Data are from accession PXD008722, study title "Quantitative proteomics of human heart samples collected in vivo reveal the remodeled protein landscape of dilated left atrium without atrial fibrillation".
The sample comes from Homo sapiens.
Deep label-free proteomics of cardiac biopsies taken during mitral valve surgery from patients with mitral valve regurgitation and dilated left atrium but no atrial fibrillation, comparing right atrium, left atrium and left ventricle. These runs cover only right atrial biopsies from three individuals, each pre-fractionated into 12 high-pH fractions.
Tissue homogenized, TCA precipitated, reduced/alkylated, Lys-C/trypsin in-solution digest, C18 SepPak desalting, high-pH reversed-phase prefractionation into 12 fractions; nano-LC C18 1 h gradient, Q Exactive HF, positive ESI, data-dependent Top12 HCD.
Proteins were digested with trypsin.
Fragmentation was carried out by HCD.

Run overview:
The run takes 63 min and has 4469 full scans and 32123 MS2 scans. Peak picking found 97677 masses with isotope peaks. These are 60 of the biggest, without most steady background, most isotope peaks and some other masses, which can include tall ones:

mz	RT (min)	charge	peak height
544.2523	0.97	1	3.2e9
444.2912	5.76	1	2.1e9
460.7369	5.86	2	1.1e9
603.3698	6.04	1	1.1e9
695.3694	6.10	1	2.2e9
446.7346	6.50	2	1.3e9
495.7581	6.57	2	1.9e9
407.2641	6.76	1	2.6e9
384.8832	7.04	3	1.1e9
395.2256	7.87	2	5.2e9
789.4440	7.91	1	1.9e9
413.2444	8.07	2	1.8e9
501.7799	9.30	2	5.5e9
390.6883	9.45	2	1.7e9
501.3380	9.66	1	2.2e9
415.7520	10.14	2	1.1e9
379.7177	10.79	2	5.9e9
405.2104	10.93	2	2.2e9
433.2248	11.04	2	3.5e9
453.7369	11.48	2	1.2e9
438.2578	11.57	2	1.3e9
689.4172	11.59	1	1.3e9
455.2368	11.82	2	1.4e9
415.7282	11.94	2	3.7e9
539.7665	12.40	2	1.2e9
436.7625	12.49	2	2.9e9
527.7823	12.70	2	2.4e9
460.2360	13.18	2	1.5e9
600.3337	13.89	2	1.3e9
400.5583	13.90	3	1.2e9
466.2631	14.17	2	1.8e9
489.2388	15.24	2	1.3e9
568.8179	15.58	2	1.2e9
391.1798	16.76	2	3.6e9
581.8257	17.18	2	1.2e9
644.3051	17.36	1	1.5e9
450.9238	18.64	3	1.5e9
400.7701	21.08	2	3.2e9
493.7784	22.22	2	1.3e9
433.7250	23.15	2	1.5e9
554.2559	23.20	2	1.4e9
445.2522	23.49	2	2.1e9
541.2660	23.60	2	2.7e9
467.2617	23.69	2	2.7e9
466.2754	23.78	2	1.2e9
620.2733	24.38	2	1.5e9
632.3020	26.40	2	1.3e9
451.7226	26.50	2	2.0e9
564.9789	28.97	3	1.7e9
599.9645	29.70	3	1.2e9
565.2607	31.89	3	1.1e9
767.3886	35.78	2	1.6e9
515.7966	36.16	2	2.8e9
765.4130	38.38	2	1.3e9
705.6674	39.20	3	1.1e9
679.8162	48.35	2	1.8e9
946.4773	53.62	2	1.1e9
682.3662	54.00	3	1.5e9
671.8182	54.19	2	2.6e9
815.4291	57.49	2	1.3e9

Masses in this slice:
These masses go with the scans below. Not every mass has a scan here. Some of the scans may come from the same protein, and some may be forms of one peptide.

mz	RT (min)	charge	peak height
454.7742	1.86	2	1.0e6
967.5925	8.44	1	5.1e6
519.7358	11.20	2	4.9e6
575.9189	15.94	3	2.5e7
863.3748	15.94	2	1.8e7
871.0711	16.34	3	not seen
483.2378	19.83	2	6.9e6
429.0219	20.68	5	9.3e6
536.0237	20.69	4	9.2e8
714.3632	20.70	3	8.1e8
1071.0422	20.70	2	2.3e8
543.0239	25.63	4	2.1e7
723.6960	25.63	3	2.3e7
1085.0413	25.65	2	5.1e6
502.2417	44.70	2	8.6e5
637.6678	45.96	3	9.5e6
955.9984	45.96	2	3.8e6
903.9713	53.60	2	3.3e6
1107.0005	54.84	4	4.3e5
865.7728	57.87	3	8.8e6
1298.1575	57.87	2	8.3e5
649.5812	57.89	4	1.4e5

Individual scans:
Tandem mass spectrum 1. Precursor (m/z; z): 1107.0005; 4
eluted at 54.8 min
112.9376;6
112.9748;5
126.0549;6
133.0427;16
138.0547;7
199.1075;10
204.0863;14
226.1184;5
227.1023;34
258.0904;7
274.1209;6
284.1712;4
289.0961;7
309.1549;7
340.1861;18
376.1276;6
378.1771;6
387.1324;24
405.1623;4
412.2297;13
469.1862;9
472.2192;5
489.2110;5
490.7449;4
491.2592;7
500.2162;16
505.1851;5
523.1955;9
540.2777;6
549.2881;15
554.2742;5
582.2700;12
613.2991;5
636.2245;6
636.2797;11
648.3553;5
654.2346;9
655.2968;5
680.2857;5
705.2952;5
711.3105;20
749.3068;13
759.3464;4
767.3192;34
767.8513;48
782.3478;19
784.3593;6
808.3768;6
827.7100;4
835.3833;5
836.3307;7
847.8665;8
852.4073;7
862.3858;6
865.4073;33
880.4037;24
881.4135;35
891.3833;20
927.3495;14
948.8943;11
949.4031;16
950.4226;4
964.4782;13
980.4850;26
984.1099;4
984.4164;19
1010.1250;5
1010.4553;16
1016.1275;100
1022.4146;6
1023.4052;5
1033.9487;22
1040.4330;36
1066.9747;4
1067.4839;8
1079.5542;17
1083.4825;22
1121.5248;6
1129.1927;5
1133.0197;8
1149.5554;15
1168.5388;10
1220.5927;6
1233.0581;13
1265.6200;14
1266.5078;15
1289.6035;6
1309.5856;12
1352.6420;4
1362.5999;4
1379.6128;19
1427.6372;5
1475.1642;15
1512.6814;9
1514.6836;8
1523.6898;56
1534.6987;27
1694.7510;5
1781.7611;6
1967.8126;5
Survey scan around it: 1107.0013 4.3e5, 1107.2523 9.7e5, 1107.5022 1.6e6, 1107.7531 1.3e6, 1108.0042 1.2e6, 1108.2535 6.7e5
Proposed sequence: ISC(cam)QFMLC(cam)PELPPNC(cam)IEAVVVADSC(cam)PQC(cam)GQVGC(cam)VHAGHK, probability 0.99
From: Fibulin-2 (FBLN2, P98095)
Marked peaks: immonium C(cam) at 133.0427 | PE-CO internal at 199.1075 | PQ internal at 226.1184 | PE internal at 227.1023 | C(cam)P internal at 258.0904 | LC(cam) internal at 274.1209 | y(2) at 284.1712 | C(cam)Q internal at 289.0961 | PPN internal at 309.1549 | PEL internal at 340.1861 | SC(cam)Q internal at 376.1276 | C(cam)PE internal at 387.1324 | MLC(cam) internal at 405.1623 | y(4) at 412.2297 | PPNC(cam) internal at 469.1862 | b(4) at 489.2110 | LC(cam)PE internal at 500.2162 | SC(cam)QF internal at 523.1955 | y(5) at 549.2881 | PPNC(cam)I internal at 582.2700 | b(5) at 636.2797 | y(6) at 648.3553 | y(12)++ at 655.2968 | PPNC(cam)IE internal at 711.3105 | b(6)-H2O at 749.3068 | y(14)-NH3++ at 759.3464 | b(6) at 767.3192 | y(14)++ at 767.8513 | y(15)++ at 847.8665 | a(7) at 852.4073 | b(7)-H2O at 862.3858 | y(8) at 865.4073 | b(7) at 880.4037 | y(16)++ at 891.3833 | y(17)++ at 948.8943 | y(17)++ 13C at 949.4031 | y(9) at 964.4782 | y(18)++ at 984.4164 | y(28)+++ at 1016.1275 | b(8)-H2O at 1022.4146 | b(8)-NH3 at 1023.4052 | y(19)++ at 1033.9487 | b(8) at 1040.4330 | y(20)++ at 1083.4825 | y(31)+++ at 1129.1927 | y(21)++ at 1133.0197 | y(11) at 1149.5554 | y(22)++ at 1168.5388 | y(23)++ at 1233.0581 | y(24)++ at 1289.6035 | y(12) at 1309.5856 | b(11) at 1379.6128 | y(27)++ at 1475.1642 | y(28)-H2O++ at 1514.6836 | y(28)++ at 1523.6898 | y(14) at 1534.6987 | y(16) at 1781.7611 | y(18) at 1967.8126

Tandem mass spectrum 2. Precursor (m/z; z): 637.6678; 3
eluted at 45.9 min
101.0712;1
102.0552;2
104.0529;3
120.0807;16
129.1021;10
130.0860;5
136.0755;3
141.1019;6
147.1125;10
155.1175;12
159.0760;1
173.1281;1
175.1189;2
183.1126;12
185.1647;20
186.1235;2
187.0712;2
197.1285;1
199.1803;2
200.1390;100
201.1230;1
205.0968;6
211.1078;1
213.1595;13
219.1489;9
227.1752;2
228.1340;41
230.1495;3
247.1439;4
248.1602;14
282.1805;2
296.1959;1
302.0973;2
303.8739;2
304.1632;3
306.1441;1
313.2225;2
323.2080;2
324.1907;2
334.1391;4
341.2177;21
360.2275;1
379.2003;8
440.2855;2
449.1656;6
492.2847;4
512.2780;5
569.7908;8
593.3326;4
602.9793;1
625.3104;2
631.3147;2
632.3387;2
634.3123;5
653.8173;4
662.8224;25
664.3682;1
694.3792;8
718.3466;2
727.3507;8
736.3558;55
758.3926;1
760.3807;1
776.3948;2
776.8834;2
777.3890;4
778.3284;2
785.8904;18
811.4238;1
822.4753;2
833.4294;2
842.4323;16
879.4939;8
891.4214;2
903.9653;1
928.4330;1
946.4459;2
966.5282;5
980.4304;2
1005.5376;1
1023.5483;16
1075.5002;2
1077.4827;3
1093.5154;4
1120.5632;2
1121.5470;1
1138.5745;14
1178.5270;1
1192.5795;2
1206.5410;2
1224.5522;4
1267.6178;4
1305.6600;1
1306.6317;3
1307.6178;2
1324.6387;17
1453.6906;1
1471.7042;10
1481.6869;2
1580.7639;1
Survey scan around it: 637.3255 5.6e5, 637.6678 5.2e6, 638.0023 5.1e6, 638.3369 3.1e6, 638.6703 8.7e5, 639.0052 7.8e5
Proposed sequence: NILVFGEDGSGKTTLMTK, probability 0.99
From: Cytoplasmic dynein 1 light intermediate chain 2 (DYNC1LI2, O43237)
Marked peaks: immonium E at 102.0552 | immonium M at 104.0529 | immonium F at 120.0807 | y(1)-H2O at 129.1021 | y(1)-NH3 at 130.0860 | y(1) at 147.1125 | GE-CO internal at 159.0760 | LV-CO internal at 185.1647 | GK internal at 186.1235 | GE internal at 187.0712 | IL-CO internal at 199.1803 | a(2) at 200.1390 | FG internal at 205.0968 | b(2)-NH3 at 211.1078 | LV internal at 213.1595 | VF-CO internal at 219.1489 | IL internal at 227.1752 | b(2) at 228.1340 | y(2)-H2O at 230.1495 | VF internal at 247.1439 | y(2) at 248.1602 | GED internal at 302.0973 | VFG internal at 304.1632 | a(3) at 313.2225 | b(3)-H2O at 323.2080 | b(3)-NH3 at 324.1907 | FGE internal at 334.1391 | b(3) at 341.2177 | LVF internal at 360.2275 | y(3) at 379.2003 | b(4) at 440.2855 | FGED internal at 449.1656 | y(4) at 492.2847 | y(10)++ at 512.2780 | y(11)++ at 569.7908 | y(5) at 593.3326 | y(12)-H2O++ at 625.3104 | y(12)++ at 634.3123 | y(13)-H2O++ at 653.8173 | y(13)++ at 662.8224 | y(6) at 694.3792 | y(14)-H2O++ at 727.3507 | y(14)++ at 736.3558 | b(15)-NH3++ at 758.3926 | y(15)-H2O++ at 776.8834 | y(15)-H2O++ 13C at 777.3890 | y(15)++ at 785.8904 | y(7) at 822.4753 | y(16)-H2O++ at 833.4294 | y(16)++ at 842.4323 | y(8) at 879.4939 | b(9)-NH3 at 928.4330 | y(9) at 966.5282 | y(10)-H2O at 1005.5376 | y(10) at 1023.5483 | y(11)-H2O at 1120.5632 | y(11)-NH3 at 1121.5470 | y(11) at 1138.5745 | y(12) at 1267.6178 | y(13)-H2O at 1306.6317 | y(13)-NH3 at 1307.6178 | y(13) at 1324.6387 | y(14)-H2O at 1453.6906 | y(14) at 1471.7042

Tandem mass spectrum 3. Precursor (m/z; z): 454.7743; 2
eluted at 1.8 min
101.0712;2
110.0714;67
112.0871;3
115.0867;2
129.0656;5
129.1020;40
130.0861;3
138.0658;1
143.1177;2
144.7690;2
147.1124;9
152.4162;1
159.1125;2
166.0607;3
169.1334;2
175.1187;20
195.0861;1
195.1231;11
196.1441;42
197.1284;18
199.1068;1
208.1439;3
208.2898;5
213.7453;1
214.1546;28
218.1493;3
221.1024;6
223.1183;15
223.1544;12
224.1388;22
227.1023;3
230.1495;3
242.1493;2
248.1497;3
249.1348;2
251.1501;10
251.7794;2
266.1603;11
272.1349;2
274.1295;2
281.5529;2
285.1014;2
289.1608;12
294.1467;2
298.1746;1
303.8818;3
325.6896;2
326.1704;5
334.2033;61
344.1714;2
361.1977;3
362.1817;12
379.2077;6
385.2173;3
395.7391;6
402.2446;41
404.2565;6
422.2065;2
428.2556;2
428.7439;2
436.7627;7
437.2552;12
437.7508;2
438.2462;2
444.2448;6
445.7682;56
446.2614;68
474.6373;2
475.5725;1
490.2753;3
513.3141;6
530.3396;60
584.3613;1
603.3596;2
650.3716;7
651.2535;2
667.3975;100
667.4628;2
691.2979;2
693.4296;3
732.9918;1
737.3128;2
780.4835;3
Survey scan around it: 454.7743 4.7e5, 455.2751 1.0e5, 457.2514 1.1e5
Proposed sequence: QIHKLNR, probability 0.95
From: Sorbin and SH3 domain-containing protein 1 (SORBS1, Q9BX66) (or a close relative)
Marked peaks: a(1) at 101.0712 | immonium H at 110.0714 | immonium R-NH3 at 112.0871 | y(1) at 175.1187 | a(2) at 214.1546 | IH-CO internal at 223.1544 | b(2)-H2O at 224.1388 | b(2) at 242.1493 | IH internal at 251.1501 | HK internal at 266.1603 | y(2)-NH3 at 272.1349 | y(2) at 289.1608 | y(5)-NH3++ at 325.6896 | y(5)++ at 334.2033 | b(3)-H2O at 361.1977 | b(3)-NH3 at 362.1817 | b(3) at 379.2077 | y(3)-NH3 at 385.2173 | y(3) at 402.2446 | precursor-H2O++ at 445.7682 | precursor-NH3++ at 446.2614 | b(4)-NH3 at 490.2753 | y(4)-NH3 at 513.3141 | y(4) at 530.3396 | b(5)-NH3 at 603.3596 | y(5)-NH3 at 650.3716 | y(5) at 667.3975 | y(6) at 780.4835

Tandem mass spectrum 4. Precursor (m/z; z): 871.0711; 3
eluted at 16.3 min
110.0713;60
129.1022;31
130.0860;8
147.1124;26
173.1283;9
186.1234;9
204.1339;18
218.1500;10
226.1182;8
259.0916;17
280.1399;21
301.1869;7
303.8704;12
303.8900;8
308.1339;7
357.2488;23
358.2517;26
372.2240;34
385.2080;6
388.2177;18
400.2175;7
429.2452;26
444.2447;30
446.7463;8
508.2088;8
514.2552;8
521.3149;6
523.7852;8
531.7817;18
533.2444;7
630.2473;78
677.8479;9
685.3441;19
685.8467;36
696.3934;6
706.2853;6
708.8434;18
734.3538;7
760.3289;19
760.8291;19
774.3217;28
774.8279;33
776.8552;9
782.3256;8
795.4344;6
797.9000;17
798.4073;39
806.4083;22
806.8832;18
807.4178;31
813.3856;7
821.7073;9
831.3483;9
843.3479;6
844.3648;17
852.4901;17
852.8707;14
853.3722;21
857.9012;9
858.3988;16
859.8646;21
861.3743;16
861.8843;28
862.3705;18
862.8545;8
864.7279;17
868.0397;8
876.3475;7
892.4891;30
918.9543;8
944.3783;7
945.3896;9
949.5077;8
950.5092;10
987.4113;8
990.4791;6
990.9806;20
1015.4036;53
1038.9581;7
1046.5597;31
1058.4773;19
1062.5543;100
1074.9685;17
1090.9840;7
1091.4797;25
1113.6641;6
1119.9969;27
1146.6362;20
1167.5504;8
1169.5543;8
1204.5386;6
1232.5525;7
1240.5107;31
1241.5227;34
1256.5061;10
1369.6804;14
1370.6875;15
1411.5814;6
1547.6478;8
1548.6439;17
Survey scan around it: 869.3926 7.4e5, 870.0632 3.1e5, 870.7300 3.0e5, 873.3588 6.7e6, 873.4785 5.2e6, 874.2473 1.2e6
Proposed sequence: unidentified

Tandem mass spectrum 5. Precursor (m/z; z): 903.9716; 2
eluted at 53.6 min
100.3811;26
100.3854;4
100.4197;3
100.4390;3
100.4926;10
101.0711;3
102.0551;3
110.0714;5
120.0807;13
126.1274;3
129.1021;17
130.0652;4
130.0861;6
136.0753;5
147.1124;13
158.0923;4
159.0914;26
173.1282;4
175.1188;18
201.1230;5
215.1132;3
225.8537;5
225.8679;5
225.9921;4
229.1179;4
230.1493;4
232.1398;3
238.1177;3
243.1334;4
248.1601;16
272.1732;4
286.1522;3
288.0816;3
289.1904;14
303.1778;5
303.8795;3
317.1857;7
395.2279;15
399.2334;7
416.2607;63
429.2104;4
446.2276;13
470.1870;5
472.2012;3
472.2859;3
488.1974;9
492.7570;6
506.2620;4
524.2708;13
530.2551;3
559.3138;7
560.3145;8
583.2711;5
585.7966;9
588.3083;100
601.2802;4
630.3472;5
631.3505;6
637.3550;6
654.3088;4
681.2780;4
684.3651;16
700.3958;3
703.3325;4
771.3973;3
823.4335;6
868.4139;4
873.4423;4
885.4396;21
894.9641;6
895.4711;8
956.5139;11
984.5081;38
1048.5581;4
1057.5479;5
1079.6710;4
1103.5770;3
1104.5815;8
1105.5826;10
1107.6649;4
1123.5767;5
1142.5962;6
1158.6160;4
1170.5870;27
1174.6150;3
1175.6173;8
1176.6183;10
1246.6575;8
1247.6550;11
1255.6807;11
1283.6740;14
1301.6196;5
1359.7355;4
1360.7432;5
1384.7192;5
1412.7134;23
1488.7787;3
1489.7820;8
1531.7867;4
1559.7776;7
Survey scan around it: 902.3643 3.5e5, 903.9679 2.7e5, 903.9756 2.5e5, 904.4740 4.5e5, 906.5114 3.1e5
Proposed sequence: RIEGLDSNVWIEFTK, probability 0.99
From: Kynurenine--oxoglutarate transaminase 3 (KYAT3, Q6YP21)
Marked peaks: immonium E at 102.0551 | immonium F at 120.0807 | y(1)-H2O at 129.1021 | y(1)-NH3 at 130.0861 | y(1) at 147.1124 | immonium W at 159.0914 | y(2)-H2O at 230.1493 | y(2) at 248.1601 | y(3) at 395.2279 | b(3) at 399.2334 | WIE internal at 429.2104 | b(9)++ at 492.7570 | y(4)-H2O at 506.2620 | y(4) at 524.2708 | b(10)++ at 585.7966 | y(5) at 637.3550 | b(6) at 684.3651 | b(7) at 771.3973 | y(6) at 823.4335 | b(8)-NH3 at 868.4139 | b(8) at 885.4396 | precursor-H2O++ at 894.9641 | precursor-H2O++ 13C at 895.4711 | a(9) at 956.5139 | b(9) at 984.5081 | y(9) at 1123.5767 | a(10) at 1142.5962 | b(10) at 1170.5870 | a(11) at 1255.6807 | b(11) at 1283.6740 | a(12) at 1384.7192 | b(12) at 1412.7134 | a(13) at 1531.7867 | b(13) at 1559.7776

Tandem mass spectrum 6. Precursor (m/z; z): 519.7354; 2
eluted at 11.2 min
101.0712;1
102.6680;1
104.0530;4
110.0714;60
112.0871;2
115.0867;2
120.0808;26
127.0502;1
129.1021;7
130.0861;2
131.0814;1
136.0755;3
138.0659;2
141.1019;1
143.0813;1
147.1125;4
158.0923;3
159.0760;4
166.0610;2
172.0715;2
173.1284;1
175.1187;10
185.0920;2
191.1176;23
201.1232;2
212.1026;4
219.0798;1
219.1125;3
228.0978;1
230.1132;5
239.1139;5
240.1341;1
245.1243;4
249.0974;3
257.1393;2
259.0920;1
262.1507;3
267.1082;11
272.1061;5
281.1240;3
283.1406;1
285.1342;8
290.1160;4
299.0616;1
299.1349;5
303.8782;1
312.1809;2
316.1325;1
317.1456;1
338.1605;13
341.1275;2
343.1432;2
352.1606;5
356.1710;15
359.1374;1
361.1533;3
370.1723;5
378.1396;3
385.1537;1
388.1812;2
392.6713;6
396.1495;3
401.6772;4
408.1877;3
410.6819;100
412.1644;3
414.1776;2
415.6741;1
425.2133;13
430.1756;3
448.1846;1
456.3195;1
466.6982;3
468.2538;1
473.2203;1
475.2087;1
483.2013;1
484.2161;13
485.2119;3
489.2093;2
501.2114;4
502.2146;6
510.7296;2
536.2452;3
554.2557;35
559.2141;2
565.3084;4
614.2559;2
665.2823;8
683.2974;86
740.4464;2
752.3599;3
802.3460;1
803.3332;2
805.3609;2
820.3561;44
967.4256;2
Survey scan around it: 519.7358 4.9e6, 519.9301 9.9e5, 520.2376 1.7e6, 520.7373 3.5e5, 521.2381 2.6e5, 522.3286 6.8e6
Proposed sequence: AFHEEYSR, probability 0.99
From: Ubiquitin carboxyl-terminal hydrolase 28 (USP28, Q96RU2)
Marked peaks: immonium H at 110.0714 | immonium R-NH3 at 112.0871 | immonium F at 120.0808 | immonium Y at 136.0755 | y(1)-NH3 at 158.0923 | y(1) at 175.1187 | a(2) at 191.1176 | b(2) at 219.1125 | HE-CO internal at 239.1139 | y(2)-NH3 at 245.1243 | HE-H2O internal at 249.0974 | FH-CO internal at 257.1393 | EE internal at 259.0920 | y(2) at 262.1507 | HE internal at 267.1082 | FH internal at 285.1342 | b(3)-H2O at 338.1605 | b(3) at 356.1710 | HEE-H2O internal at 378.1396 | HEE internal at 396.1495 | y(6)-H2O++ at 401.6772 | y(3)-NH3 at 408.1877 | y(6)++ at 410.6819 | FHE internal at 414.1776 | y(3) at 425.2133 | y(7)-H2O++ at 475.2087 | y(7)++ at 484.2161 | b(4) at 485.2119 | precursor-H2O++ at 510.7296 | y(4)-H2O at 536.2452 | y(4) at 554.2557 | HEEY internal at 559.2141 | b(5) at 614.2559 | y(5)-H2O at 665.2823 | y(5) at 683.2974 | y(6)-H2O at 802.3460 | y(6)-NH3 at 803.3332 | y(6) at 820.3561 | y(7) at 967.4256

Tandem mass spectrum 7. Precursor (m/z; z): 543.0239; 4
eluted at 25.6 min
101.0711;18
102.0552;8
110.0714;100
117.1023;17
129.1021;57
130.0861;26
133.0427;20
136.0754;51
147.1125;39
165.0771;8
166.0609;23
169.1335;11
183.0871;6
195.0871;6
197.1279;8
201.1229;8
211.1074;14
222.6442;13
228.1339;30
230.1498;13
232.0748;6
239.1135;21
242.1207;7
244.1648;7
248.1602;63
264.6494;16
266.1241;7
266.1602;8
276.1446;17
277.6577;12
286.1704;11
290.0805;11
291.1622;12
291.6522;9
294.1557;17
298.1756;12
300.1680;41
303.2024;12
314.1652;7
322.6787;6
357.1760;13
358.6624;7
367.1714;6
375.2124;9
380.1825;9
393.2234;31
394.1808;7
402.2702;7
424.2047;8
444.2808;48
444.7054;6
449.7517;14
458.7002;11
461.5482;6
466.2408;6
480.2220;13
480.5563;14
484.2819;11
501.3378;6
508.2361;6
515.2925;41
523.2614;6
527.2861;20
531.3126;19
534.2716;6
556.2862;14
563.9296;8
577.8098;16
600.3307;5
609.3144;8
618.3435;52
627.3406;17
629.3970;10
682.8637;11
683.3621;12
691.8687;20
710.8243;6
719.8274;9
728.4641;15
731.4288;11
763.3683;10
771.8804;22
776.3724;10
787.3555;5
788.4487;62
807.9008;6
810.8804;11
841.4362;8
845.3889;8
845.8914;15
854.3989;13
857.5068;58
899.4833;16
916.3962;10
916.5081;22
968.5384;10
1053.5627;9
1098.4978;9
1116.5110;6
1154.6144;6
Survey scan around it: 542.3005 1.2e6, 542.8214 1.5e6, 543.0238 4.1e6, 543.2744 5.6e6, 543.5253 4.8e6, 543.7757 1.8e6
Proposed sequence: (fo)-HKVYAC(cam)EVTHQGLSSPVTK, probability 0.85
From: Immunoglobulin kappa light chain (P0DOX7) (or a close relative)
Marked peaks: immonium Q at 101.0711 | immonium E at 102.0552 | immonium H at 110.0714 | y(1)-H2O at 129.1021 | y(1)-NH3 at 130.0861 | immonium C(cam) at 133.0427 | immonium Y at 136.0754 | y(1) at 147.1125 | b(1) at 166.0609 | PV-CO internal at 169.1335 | PV internal at 197.1279 | VT internal at 201.1229 | y(4)++ at 222.6442 | y(2)-H2O at 230.1498 | AC(cam) internal at 232.0748 | TH internal at 239.1135 | y(2) at 248.1602 | HQ internal at 266.1241 | y(5)++ at 266.1602 | b(2)-H2O at 276.1446 | C(cam)E internal at 290.0805 | b(2) at 294.1557 | PVT internal at 298.1756 | b(5)++ at 314.1652 | THQ internal at 367.1714 | b(3)-H2O at 375.2124 | b(3) at 393.2234 | b(6)++ at 394.1808 | y(4) at 444.2808 | y(9)-H2O++ at 449.7517 | b(7)++ at 458.7002 | VTHQ internal at 466.2408 | b(12)+++ at 480.2220 | b(12)+++ 13C at 480.5563 | b(8)++ at 508.2361 | y(10)++ at 527.2861 | y(5) at 531.3126 | b(4) at 556.2862 | y(11)++ at 577.8098 | y(6)-H2O at 600.3307 | b(5)-H2O at 609.3144 | y(6) at 618.3435 | y(12)++ at 627.3406 | y(13)-H2O++ at 682.8637 | y(13)-H2O++ 13C at 683.3621 | y(13)++ at 691.8687 | b(12)-H2O++ at 710.8243 | b(12)++ at 719.8274 | y(7) at 731.4288 | y(14)-NH3++ at 763.3683 | y(14)++ at 771.8804 | b(13)++ at 776.3724 | b(6) at 787.3555 | y(8) at 788.4487 | b(14)-H2O++ at 810.8804 | b(15)-H2O++ at 854.3989 | y(9)-NH3 at 899.4833 | b(7) at 916.3962 | y(9) at 916.5081 | y(10) at 1053.5627 | b(9)-H2O at 1098.4978 | b(9) at 1116.5110 | y(11) at 1154.6144

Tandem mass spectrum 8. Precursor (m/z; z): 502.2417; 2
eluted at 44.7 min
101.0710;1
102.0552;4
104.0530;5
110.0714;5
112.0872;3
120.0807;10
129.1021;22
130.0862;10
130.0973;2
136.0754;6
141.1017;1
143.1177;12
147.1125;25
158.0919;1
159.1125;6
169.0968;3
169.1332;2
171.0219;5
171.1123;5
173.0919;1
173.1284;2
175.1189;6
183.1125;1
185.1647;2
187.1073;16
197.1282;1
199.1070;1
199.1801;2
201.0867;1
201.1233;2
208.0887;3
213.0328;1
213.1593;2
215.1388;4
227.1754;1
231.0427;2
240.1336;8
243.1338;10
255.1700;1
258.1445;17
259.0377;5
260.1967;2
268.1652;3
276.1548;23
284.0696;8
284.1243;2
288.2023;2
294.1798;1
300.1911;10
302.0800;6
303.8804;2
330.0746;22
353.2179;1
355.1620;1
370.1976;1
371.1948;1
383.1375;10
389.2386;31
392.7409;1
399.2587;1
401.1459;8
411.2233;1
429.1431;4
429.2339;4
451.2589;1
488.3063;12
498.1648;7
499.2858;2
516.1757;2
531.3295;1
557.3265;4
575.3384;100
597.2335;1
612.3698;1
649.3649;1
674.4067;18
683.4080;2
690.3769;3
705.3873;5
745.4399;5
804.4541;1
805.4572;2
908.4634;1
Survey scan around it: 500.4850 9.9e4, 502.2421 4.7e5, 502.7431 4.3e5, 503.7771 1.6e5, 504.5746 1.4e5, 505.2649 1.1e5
Proposed sequence: C(pyrocam)DAVSVLEK, probability 0.75
From: Cytoplasmic dynein 1 light intermediate chain 2 (DYNC1LI2, O43237), if the peptide is right
Marked peaks: immonium E at 102.0552 | y(1)-H2O at 129.1021 | y(1)-NH3 at 130.0862 | AV-CO internal at 143.1177 | y(1) at 147.1125 | VS-CO internal at 159.1125 | VS-H2O internal at 169.0968 | AV internal at 171.1123 | VL-CO internal at 185.1647 | VS internal at 187.1073 | VL internal at 213.1593 | LE-CO internal at 215.1388 | a(2) at 231.0427 | LE internal at 243.1338 | y(2)-H2O at 258.1445 | b(2) at 259.0377 | y(2) at 276.1548 | SVL internal at 300.1911 | a(3) at 302.0800 | b(3) at 330.0746 | y(3) at 389.2386 | VSVL internal at 399.2587 | a(4) at 401.1459 | b(4) at 429.1431 | SVLE internal at 429.2339 | y(4) at 488.3063 | b(5)-H2O at 498.1648 | b(5) at 516.1757 | y(5)-H2O at 557.3265 | y(5) at 575.3384 | b(6)-H2O at 597.2335 | y(6) at 674.4067 | y(7) at 745.4399

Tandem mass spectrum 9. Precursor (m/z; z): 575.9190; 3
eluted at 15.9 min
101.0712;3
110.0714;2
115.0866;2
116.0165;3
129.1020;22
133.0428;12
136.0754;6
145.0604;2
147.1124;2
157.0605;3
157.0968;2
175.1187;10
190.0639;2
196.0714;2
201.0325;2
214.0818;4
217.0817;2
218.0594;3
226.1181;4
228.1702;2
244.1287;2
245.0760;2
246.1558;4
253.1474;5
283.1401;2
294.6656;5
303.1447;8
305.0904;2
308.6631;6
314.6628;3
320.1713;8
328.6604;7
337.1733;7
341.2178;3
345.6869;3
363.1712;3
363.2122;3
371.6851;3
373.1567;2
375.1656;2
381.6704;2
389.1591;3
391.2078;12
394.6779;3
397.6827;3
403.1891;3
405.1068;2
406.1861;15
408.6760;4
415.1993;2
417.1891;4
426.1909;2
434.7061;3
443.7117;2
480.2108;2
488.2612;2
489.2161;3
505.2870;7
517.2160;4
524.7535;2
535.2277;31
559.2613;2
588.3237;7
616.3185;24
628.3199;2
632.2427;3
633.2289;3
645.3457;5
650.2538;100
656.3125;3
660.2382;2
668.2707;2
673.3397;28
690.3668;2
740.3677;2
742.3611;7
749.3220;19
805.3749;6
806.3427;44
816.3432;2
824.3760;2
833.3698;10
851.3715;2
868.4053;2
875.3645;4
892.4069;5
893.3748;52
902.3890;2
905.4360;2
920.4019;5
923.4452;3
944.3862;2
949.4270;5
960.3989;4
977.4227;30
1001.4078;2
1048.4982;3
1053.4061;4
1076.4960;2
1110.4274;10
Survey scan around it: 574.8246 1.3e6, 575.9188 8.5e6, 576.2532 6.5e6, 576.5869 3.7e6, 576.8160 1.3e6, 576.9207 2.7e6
Proposed sequence: YRAPQGC(cam)SGVDEC(cam)AR, probability 0.99
From: Pre-B-cell leukemia transcription factor-interacting protein 1 (PBXIP1, Q96AQ6)
Marked peaks: immonium Q at 101.0712 | GV-CO internal at 129.1020 | immonium C(cam) at 133.0428 | immonium Y at 136.0754 | SG internal at 145.0604 | GV internal at 157.0968 | y(1) at 175.1187 | GC(cam)-CO internal at 190.0639 | DE-CO internal at 217.0817 | GC(cam) internal at 218.0594 | PQ internal at 226.1181 | SGV internal at 244.1287 | DE internal at 245.0760 | y(2) at 246.1558 | PQG internal at 283.1401 | b(2)-NH3 at 303.1447 | GC(cam)S internal at 305.0904 | b(5)++ at 308.6631 | b(2) at 320.1713 | b(6)-NH3++ at 328.6604 | b(6)++ at 337.1733 | a(3) at 363.2122 | y(6)++ at 375.1656 | y(3)-NH3 at 389.1591 | b(3) at 391.2078 | DEC(cam) internal at 405.1068 | y(3) at 406.1861 | b(7)-NH3++ at 408.6760 | b(7)++ at 417.1891 | b(9)-H2O++ at 480.2108 | b(4) at 488.2612 | b(9)++ at 489.2161 | y(4)-H2O at 517.2160 | y(4) at 535.2277 | a(5) at 588.3237 | b(5) at 616.3185 | y(5)-H2O at 632.2427 | y(5)-NH3 at 633.2289 | a(6) at 645.3457 | y(5) at 650.2538 | b(6)-NH3 at 656.3125 | y(12)++ at 668.2707 | b(6) at 673.3397 | y(6) at 749.3220 | a(7) at 805.3749 | y(7) at 806.3427 | b(7)-NH3 at 816.3432 | b(7) at 833.3698 | y(8)-H2O at 875.3645 | a(8) at 892.4069 | y(8) at 893.3748 | b(8)-H2O at 902.3890 | b(8) at 920.4019 | a(9) at 949.4270 | b(9)-NH3 at 960.3989 | b(9) at 977.4227 | a(10) at 1048.4982 | y(9) at 1053.4061 | b(10) at 1076.4960 | y(10) at 1110.4274

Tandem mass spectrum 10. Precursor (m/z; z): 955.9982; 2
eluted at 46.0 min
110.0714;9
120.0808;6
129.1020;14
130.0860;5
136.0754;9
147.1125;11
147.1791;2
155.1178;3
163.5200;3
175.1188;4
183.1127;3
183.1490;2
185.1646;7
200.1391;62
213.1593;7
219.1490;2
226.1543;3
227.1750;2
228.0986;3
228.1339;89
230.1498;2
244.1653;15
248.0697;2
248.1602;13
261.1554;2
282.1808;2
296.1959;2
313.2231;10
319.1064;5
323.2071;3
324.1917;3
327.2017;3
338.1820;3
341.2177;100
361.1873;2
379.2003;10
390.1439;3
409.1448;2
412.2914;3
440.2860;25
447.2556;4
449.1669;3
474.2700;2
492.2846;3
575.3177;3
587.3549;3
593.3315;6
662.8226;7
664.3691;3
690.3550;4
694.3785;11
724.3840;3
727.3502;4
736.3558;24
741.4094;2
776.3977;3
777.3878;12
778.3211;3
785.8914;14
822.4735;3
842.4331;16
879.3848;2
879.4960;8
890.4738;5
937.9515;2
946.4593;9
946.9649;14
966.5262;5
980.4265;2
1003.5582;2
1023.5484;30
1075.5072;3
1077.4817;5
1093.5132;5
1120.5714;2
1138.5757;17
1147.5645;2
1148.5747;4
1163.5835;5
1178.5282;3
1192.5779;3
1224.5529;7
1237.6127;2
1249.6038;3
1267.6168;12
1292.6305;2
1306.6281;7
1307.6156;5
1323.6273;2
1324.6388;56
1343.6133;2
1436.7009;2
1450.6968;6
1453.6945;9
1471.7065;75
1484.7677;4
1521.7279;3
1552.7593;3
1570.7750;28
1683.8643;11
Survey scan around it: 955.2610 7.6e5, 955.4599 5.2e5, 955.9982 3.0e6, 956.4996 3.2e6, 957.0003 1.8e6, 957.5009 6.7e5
Same neutral mass as scan 2, at another charge and at about the same time. Shared peaks include that scan's y(11), y(12), y(13), y(13)++, y(14), y(14)++, y(15)++ and y(16)++.
Proposed sequence: NILVFGEDGSGKTTLMTK, probability 0.99
From: Cytoplasmic dynein 1 light intermediate chain 2 (DYNC1LI2, O43237)
Marked peaks: immonium F at 120.0808 | y(1)-H2O at 129.1020 | y(1)-NH3 at 130.0860 | y(1) at 147.1125 | LV-CO internal at 185.1646 | a(2) at 200.1391 | LV internal at 213.1593 | IL internal at 227.1750 | b(2) at 228.1339 | y(2)-H2O at 230.1498 | y(2) at 248.1602 | a(3) at 313.2231 | b(3)-H2O at 323.2071 | b(3)-NH3 at 324.1917 | b(3) at 341.2177 | y(3)-H2O at 361.1873 | y(3) at 379.2003 | a(4) at 412.2914 | b(4) at 440.2860 | FGED internal at 449.1669 | y(4)-H2O at 474.2700 | y(4) at 492.2846 | y(5)-H2O at 575.3177 | b(5) at 587.3549 | y(5) at 593.3315 | y(13)++ at 662.8226 | y(6) at 694.3785 | y(14)-H2O++ at 727.3502 | y(14)++ at 736.3558 | y(15)++ at 785.8914 | y(7) at 822.4735 | y(16)++ at 842.4331 | y(8) at 879.4960 | y(9) at 966.5262 | y(10) at 1023.5484 | y(11)-H2O at 1120.5714 | y(11) at 1138.5757 | y(12)-H2O at 1249.6038 | y(12) at 1267.6168 | y(13)-H2O at 1306.6281 | y(13)-NH3 at 1307.6156 | y(13) at 1324.6388 | y(14)-H2O at 1453.6945 | y(14) at 1471.7065 | y(15)-H2O at 1552.7593 | y(15) at 1570.7750 | y(16) at 1683.8643

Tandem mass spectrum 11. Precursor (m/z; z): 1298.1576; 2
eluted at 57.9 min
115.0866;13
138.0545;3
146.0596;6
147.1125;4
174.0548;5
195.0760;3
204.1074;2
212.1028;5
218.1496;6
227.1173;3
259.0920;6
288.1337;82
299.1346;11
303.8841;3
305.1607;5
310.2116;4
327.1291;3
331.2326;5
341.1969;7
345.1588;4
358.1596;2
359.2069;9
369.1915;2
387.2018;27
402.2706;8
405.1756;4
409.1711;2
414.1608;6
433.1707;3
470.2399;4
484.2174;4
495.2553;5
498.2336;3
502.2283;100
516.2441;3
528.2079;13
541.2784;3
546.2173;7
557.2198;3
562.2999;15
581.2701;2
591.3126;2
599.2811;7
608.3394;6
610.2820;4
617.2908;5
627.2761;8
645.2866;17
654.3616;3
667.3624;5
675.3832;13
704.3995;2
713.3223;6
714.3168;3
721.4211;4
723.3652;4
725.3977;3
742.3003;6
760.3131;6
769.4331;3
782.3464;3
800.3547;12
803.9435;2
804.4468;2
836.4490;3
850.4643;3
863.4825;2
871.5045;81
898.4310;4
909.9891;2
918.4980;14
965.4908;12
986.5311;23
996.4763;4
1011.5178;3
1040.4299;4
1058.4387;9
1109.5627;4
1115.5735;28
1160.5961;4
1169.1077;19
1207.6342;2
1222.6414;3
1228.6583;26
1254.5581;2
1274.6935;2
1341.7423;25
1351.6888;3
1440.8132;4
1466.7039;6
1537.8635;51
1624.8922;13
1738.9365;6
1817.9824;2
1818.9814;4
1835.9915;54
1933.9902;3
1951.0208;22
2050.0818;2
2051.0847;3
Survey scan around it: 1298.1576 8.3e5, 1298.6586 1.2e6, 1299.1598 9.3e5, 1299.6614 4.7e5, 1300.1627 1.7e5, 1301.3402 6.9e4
Proposed sequence: EEPW(kyn)VDPNSPVLLEDPVLC(cam)ALAK, probability 0.90
From: Aldo-keto reductase family 1 member C1 (AKR1C1, Q04828) (or a close relative)
Marked peaks: y(1) at 147.1125 | PN internal at 212.1028 | y(2) at 218.1496 | b(2) at 259.0920 | PW(kyn) internal at 288.1337 | PNS internal at 299.1346 | PVL internal at 310.2116 | DPN internal at 327.1291 | y(3) at 331.2326 | LC(cam)A internal at 345.1588 | LED internal at 358.1596 | PW(kyn)V internal at 387.2018 | y(4) at 402.2706 | W(kyn)VD internal at 405.1756 | DPNS internal at 414.1608 | PVLC(cam) internal at 470.2399 | PNSPV internal at 495.2553 | PW(kyn)VD internal at 502.2283 | EPW(kyn)V internal at 516.2441 | b(4)-H2O at 528.2079 | PVLC(cam)A internal at 541.2784 | b(4) at 546.2173 | y(5) at 562.2999 | PW(kyn)VDP internal at 599.2811 | PNSPVL internal at 608.3394 | a(5) at 617.2908 | b(5)-H2O at 627.2761 | b(5) at 645.2866 | PVLC(cam)AL internal at 654.3616 | PVLLED internal at 667.3624 | y(6) at 675.3832 | PW(kyn)VDPN internal at 713.3223 | b(6)-H2O at 742.3003 | b(6) at 760.3131 | y(14)++ at 769.4331 | y(15)-H2O++ at 803.9435 | y(15)-H2O++ 13C at 804.4468 | y(8) at 871.5045 | y(17)-NH3++ at 909.9891 | y(17)++ at 918.4980 | y(9) at 986.5311 | b(9)-H2O at 1040.4299 | b(9) at 1058.4387 | y(10) at 1115.5735 | y(21)-NH3++ at 1160.5961 | y(21)++ at 1169.1077 | y(11) at 1228.6583 | b(11) at 1254.5581 | y(12) at 1341.7423 | y(13) at 1440.8132 | y(14) at 1537.8635 | y(15) at 1624.8922 | y(16) at 1738.9365 | y(17)-H2O at 1817.9824 | y(17)-H2O 13C at 1818.9814 | y(17) at 1835.9915 | y(18)-NH3 at 1933.9902 | y(18) at 1951.0208 | y(19) at 2050.0818 | y(19) 13C at 2051.0847

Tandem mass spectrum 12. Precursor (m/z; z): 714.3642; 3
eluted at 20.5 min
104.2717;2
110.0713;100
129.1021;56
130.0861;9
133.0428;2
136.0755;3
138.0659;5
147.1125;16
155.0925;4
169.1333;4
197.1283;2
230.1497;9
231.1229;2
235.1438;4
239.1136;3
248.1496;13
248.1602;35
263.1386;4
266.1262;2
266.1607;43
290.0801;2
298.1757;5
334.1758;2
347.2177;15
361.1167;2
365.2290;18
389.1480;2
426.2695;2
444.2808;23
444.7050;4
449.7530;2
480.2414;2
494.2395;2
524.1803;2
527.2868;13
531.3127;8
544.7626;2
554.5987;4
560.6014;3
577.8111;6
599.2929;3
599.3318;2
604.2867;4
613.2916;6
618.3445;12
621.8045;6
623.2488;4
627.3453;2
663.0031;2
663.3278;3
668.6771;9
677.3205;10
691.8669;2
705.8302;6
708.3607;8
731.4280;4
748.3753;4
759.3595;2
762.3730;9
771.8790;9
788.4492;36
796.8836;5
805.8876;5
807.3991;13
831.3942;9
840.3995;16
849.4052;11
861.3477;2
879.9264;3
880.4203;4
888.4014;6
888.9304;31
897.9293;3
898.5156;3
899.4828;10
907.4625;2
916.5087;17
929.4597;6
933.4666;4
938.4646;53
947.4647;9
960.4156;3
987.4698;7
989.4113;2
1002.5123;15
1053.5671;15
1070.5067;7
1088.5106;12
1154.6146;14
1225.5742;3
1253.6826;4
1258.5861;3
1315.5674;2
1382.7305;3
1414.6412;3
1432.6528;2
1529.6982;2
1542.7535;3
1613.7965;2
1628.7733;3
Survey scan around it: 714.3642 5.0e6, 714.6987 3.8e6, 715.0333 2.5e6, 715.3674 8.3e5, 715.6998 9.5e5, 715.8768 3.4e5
Compared with scan 7, the neutral mass is about 28.00 Da lighter. Recurring here: scan 7's y(9), y(10), y(10)++, y(11), y(11)++, y(12)++, y(13)++ and y(14)++. Shifted by that mass, divided by the ion's charge: scan 7's b(2) to 266.1607, b(3) to 365.2290, b(6) to 759.3595, b(7) to 888.4014, b(7)++ to 444.7050.
Proposed sequence: HKVYAC(cam)EVTHQGLSSPVTK, probability 0.99
From: Immunoglobulin kappa light chain (P0DOX7) (or a close relative)
Marked peaks: immonium H at 110.0713 | y(1)-H2O at 129.1021 | y(1)-NH3 at 130.0861 | immonium C(cam) at 133.0428 | immonium Y at 136.0755 | y(1) at 147.1125 | PV-CO internal at 169.1333 | PV internal at 197.1283 | y(2)-H2O at 230.1497 | VY-CO internal at 235.1438 | TH internal at 239.1136 | b(2)-H2O at 248.1496 | y(2) at 248.1602 | VY internal at 263.1386 | HQ internal at 266.1262 | b(2) at 266.1607 | C(cam)E internal at 290.0801 | PVT internal at 298.1757 | VYA internal at 334.1758 | b(3)-H2O at 347.2177 | AC(cam)E internal at 361.1167 | b(3) at 365.2290 | C(cam)EV internal at 389.1480 | y(4)-H2O at 426.2695 | y(4) at 444.2808 | b(7)++ at 444.7050 | y(9)-H2O++ at 449.7530 | b(8)++ at 494.2395 | YAC(cam)E internal at 524.1803 | y(10)++ at 527.2868 | y(5) at 531.3127 | b(9)++ at 544.7626 | y(11)++ at 577.8111 | b(5) at 599.3318 | b(10)-H2O++ at 604.2867 | b(10)++ at 613.2916 | y(6) at 618.3445 | y(12)++ at 627.3453 | y(18)+++ at 668.6771 | b(11)++ at 677.3205 | y(13)++ at 691.8669 | b(12)++ at 705.8302 | precursor-H2O+++ at 708.3607 | y(7) at 731.4280 | b(6) at 759.3595 | b(13)++ at 762.3730 | y(14)++ at 771.8790 | y(8) at 788.4492 | b(14)-H2O++ at 796.8836 | b(14)++ at 805.8876 | y(15)++ at 807.3991 | b(15)-H2O++ at 840.3995 | b(15)++ at 849.4052 | y(16)-H2O++ at 879.9264 | y(16)-NH3++ at 880.4203 | b(7) at 888.4014 | y(16)++ at 888.9304 | b(16)++ at 897.9293 | y(9)-NH3 at 899.4828 | y(9) at 916.5087 | y(17)-H2O++ at 929.4597 | y(17)++ at 938.4646 | b(17)++ at 947.4647 | b(8) at 987.4698 | y(18)++ at 1002.5123 | y(10) at 1053.5671 | b(9)-H2O at 1070.5067 | b(9) at 1088.5106 | y(11) at 1154.6146 | b(10) at 1225.5742 | y(12) at 1253.6826 | y(13) at 1382.7305 | y(14) at 1542.7535 | y(15) at 1613.7965

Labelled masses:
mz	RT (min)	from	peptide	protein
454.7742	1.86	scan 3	QIHKLNR	SORBS1 (or a close relative)
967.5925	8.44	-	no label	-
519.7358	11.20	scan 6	AFHEEYSR	USP28
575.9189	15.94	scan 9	YRAPQGC(cam)SGVDEC(cam)AR	PBXIP1
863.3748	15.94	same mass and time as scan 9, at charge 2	YRAPQGC(cam)SGVDEC(cam)AR	PBXIP1
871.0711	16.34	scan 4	no label	-
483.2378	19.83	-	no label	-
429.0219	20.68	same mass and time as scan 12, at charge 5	HKVYAC(cam)EVTHQGLSSPVTK	Immunoglobulin kappa light chain (P0DOX7) (or a close relative)
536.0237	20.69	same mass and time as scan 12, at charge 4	HKVYAC(cam)EVTHQGLSSPVTK	Immunoglobulin kappa light chain (P0DOX7) (or a close relative)
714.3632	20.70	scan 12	HKVYAC(cam)EVTHQGLSSPVTK	Immunoglobulin kappa light chain (P0DOX7) (or a close relative)
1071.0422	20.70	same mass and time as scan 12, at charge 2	HKVYAC(cam)EVTHQGLSSPVTK	Immunoglobulin kappa light chain (P0DOX7) (or a close relative)
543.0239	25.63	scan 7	(fo)-HKVYAC(cam)EVTHQGLSSPVTK	Immunoglobulin kappa light chain (P0DOX7) (or a close relative)
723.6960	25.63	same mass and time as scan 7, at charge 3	(fo)-HKVYAC(cam)EVTHQGLSSPVTK	Immunoglobulin kappa light chain (P0DOX7) (or a close relative)
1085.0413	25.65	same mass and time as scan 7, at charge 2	(fo)-HKVYAC(cam)EVTHQGLSSPVTK	Immunoglobulin kappa light chain (P0DOX7) (or a close relative)
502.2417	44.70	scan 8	C(pyrocam)DAVSVLEK (uncertain)	DYNC1LI2, if the peptide is right
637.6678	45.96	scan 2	NILVFGEDGSGKTTLMTK	DYNC1LI2
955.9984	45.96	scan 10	NILVFGEDGSGKTTLMTK	DYNC1LI2
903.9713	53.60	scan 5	RIEGLDSNVWIEFTK	KYAT3
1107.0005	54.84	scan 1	ISC(cam)QFMLC(cam)PELPPNC(cam)IEAVVVADSC(cam)PQC(cam)GQVGC(cam)VHAGHK	FBLN2
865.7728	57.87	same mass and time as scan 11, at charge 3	EEPW(kyn)VDPNSPVLLEDPVLC(cam)ALAK	AKR1C1 (or a close relative)
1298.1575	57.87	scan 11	EEPW(kyn)VDPNSPVLLEDPVLC(cam)ALAK	AKR1C1 (or a close relative)
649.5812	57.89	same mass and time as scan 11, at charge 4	EEPW(kyn)VDPNSPVLLEDPVLC(cam)ALAK	AKR1C1 (or a close relative)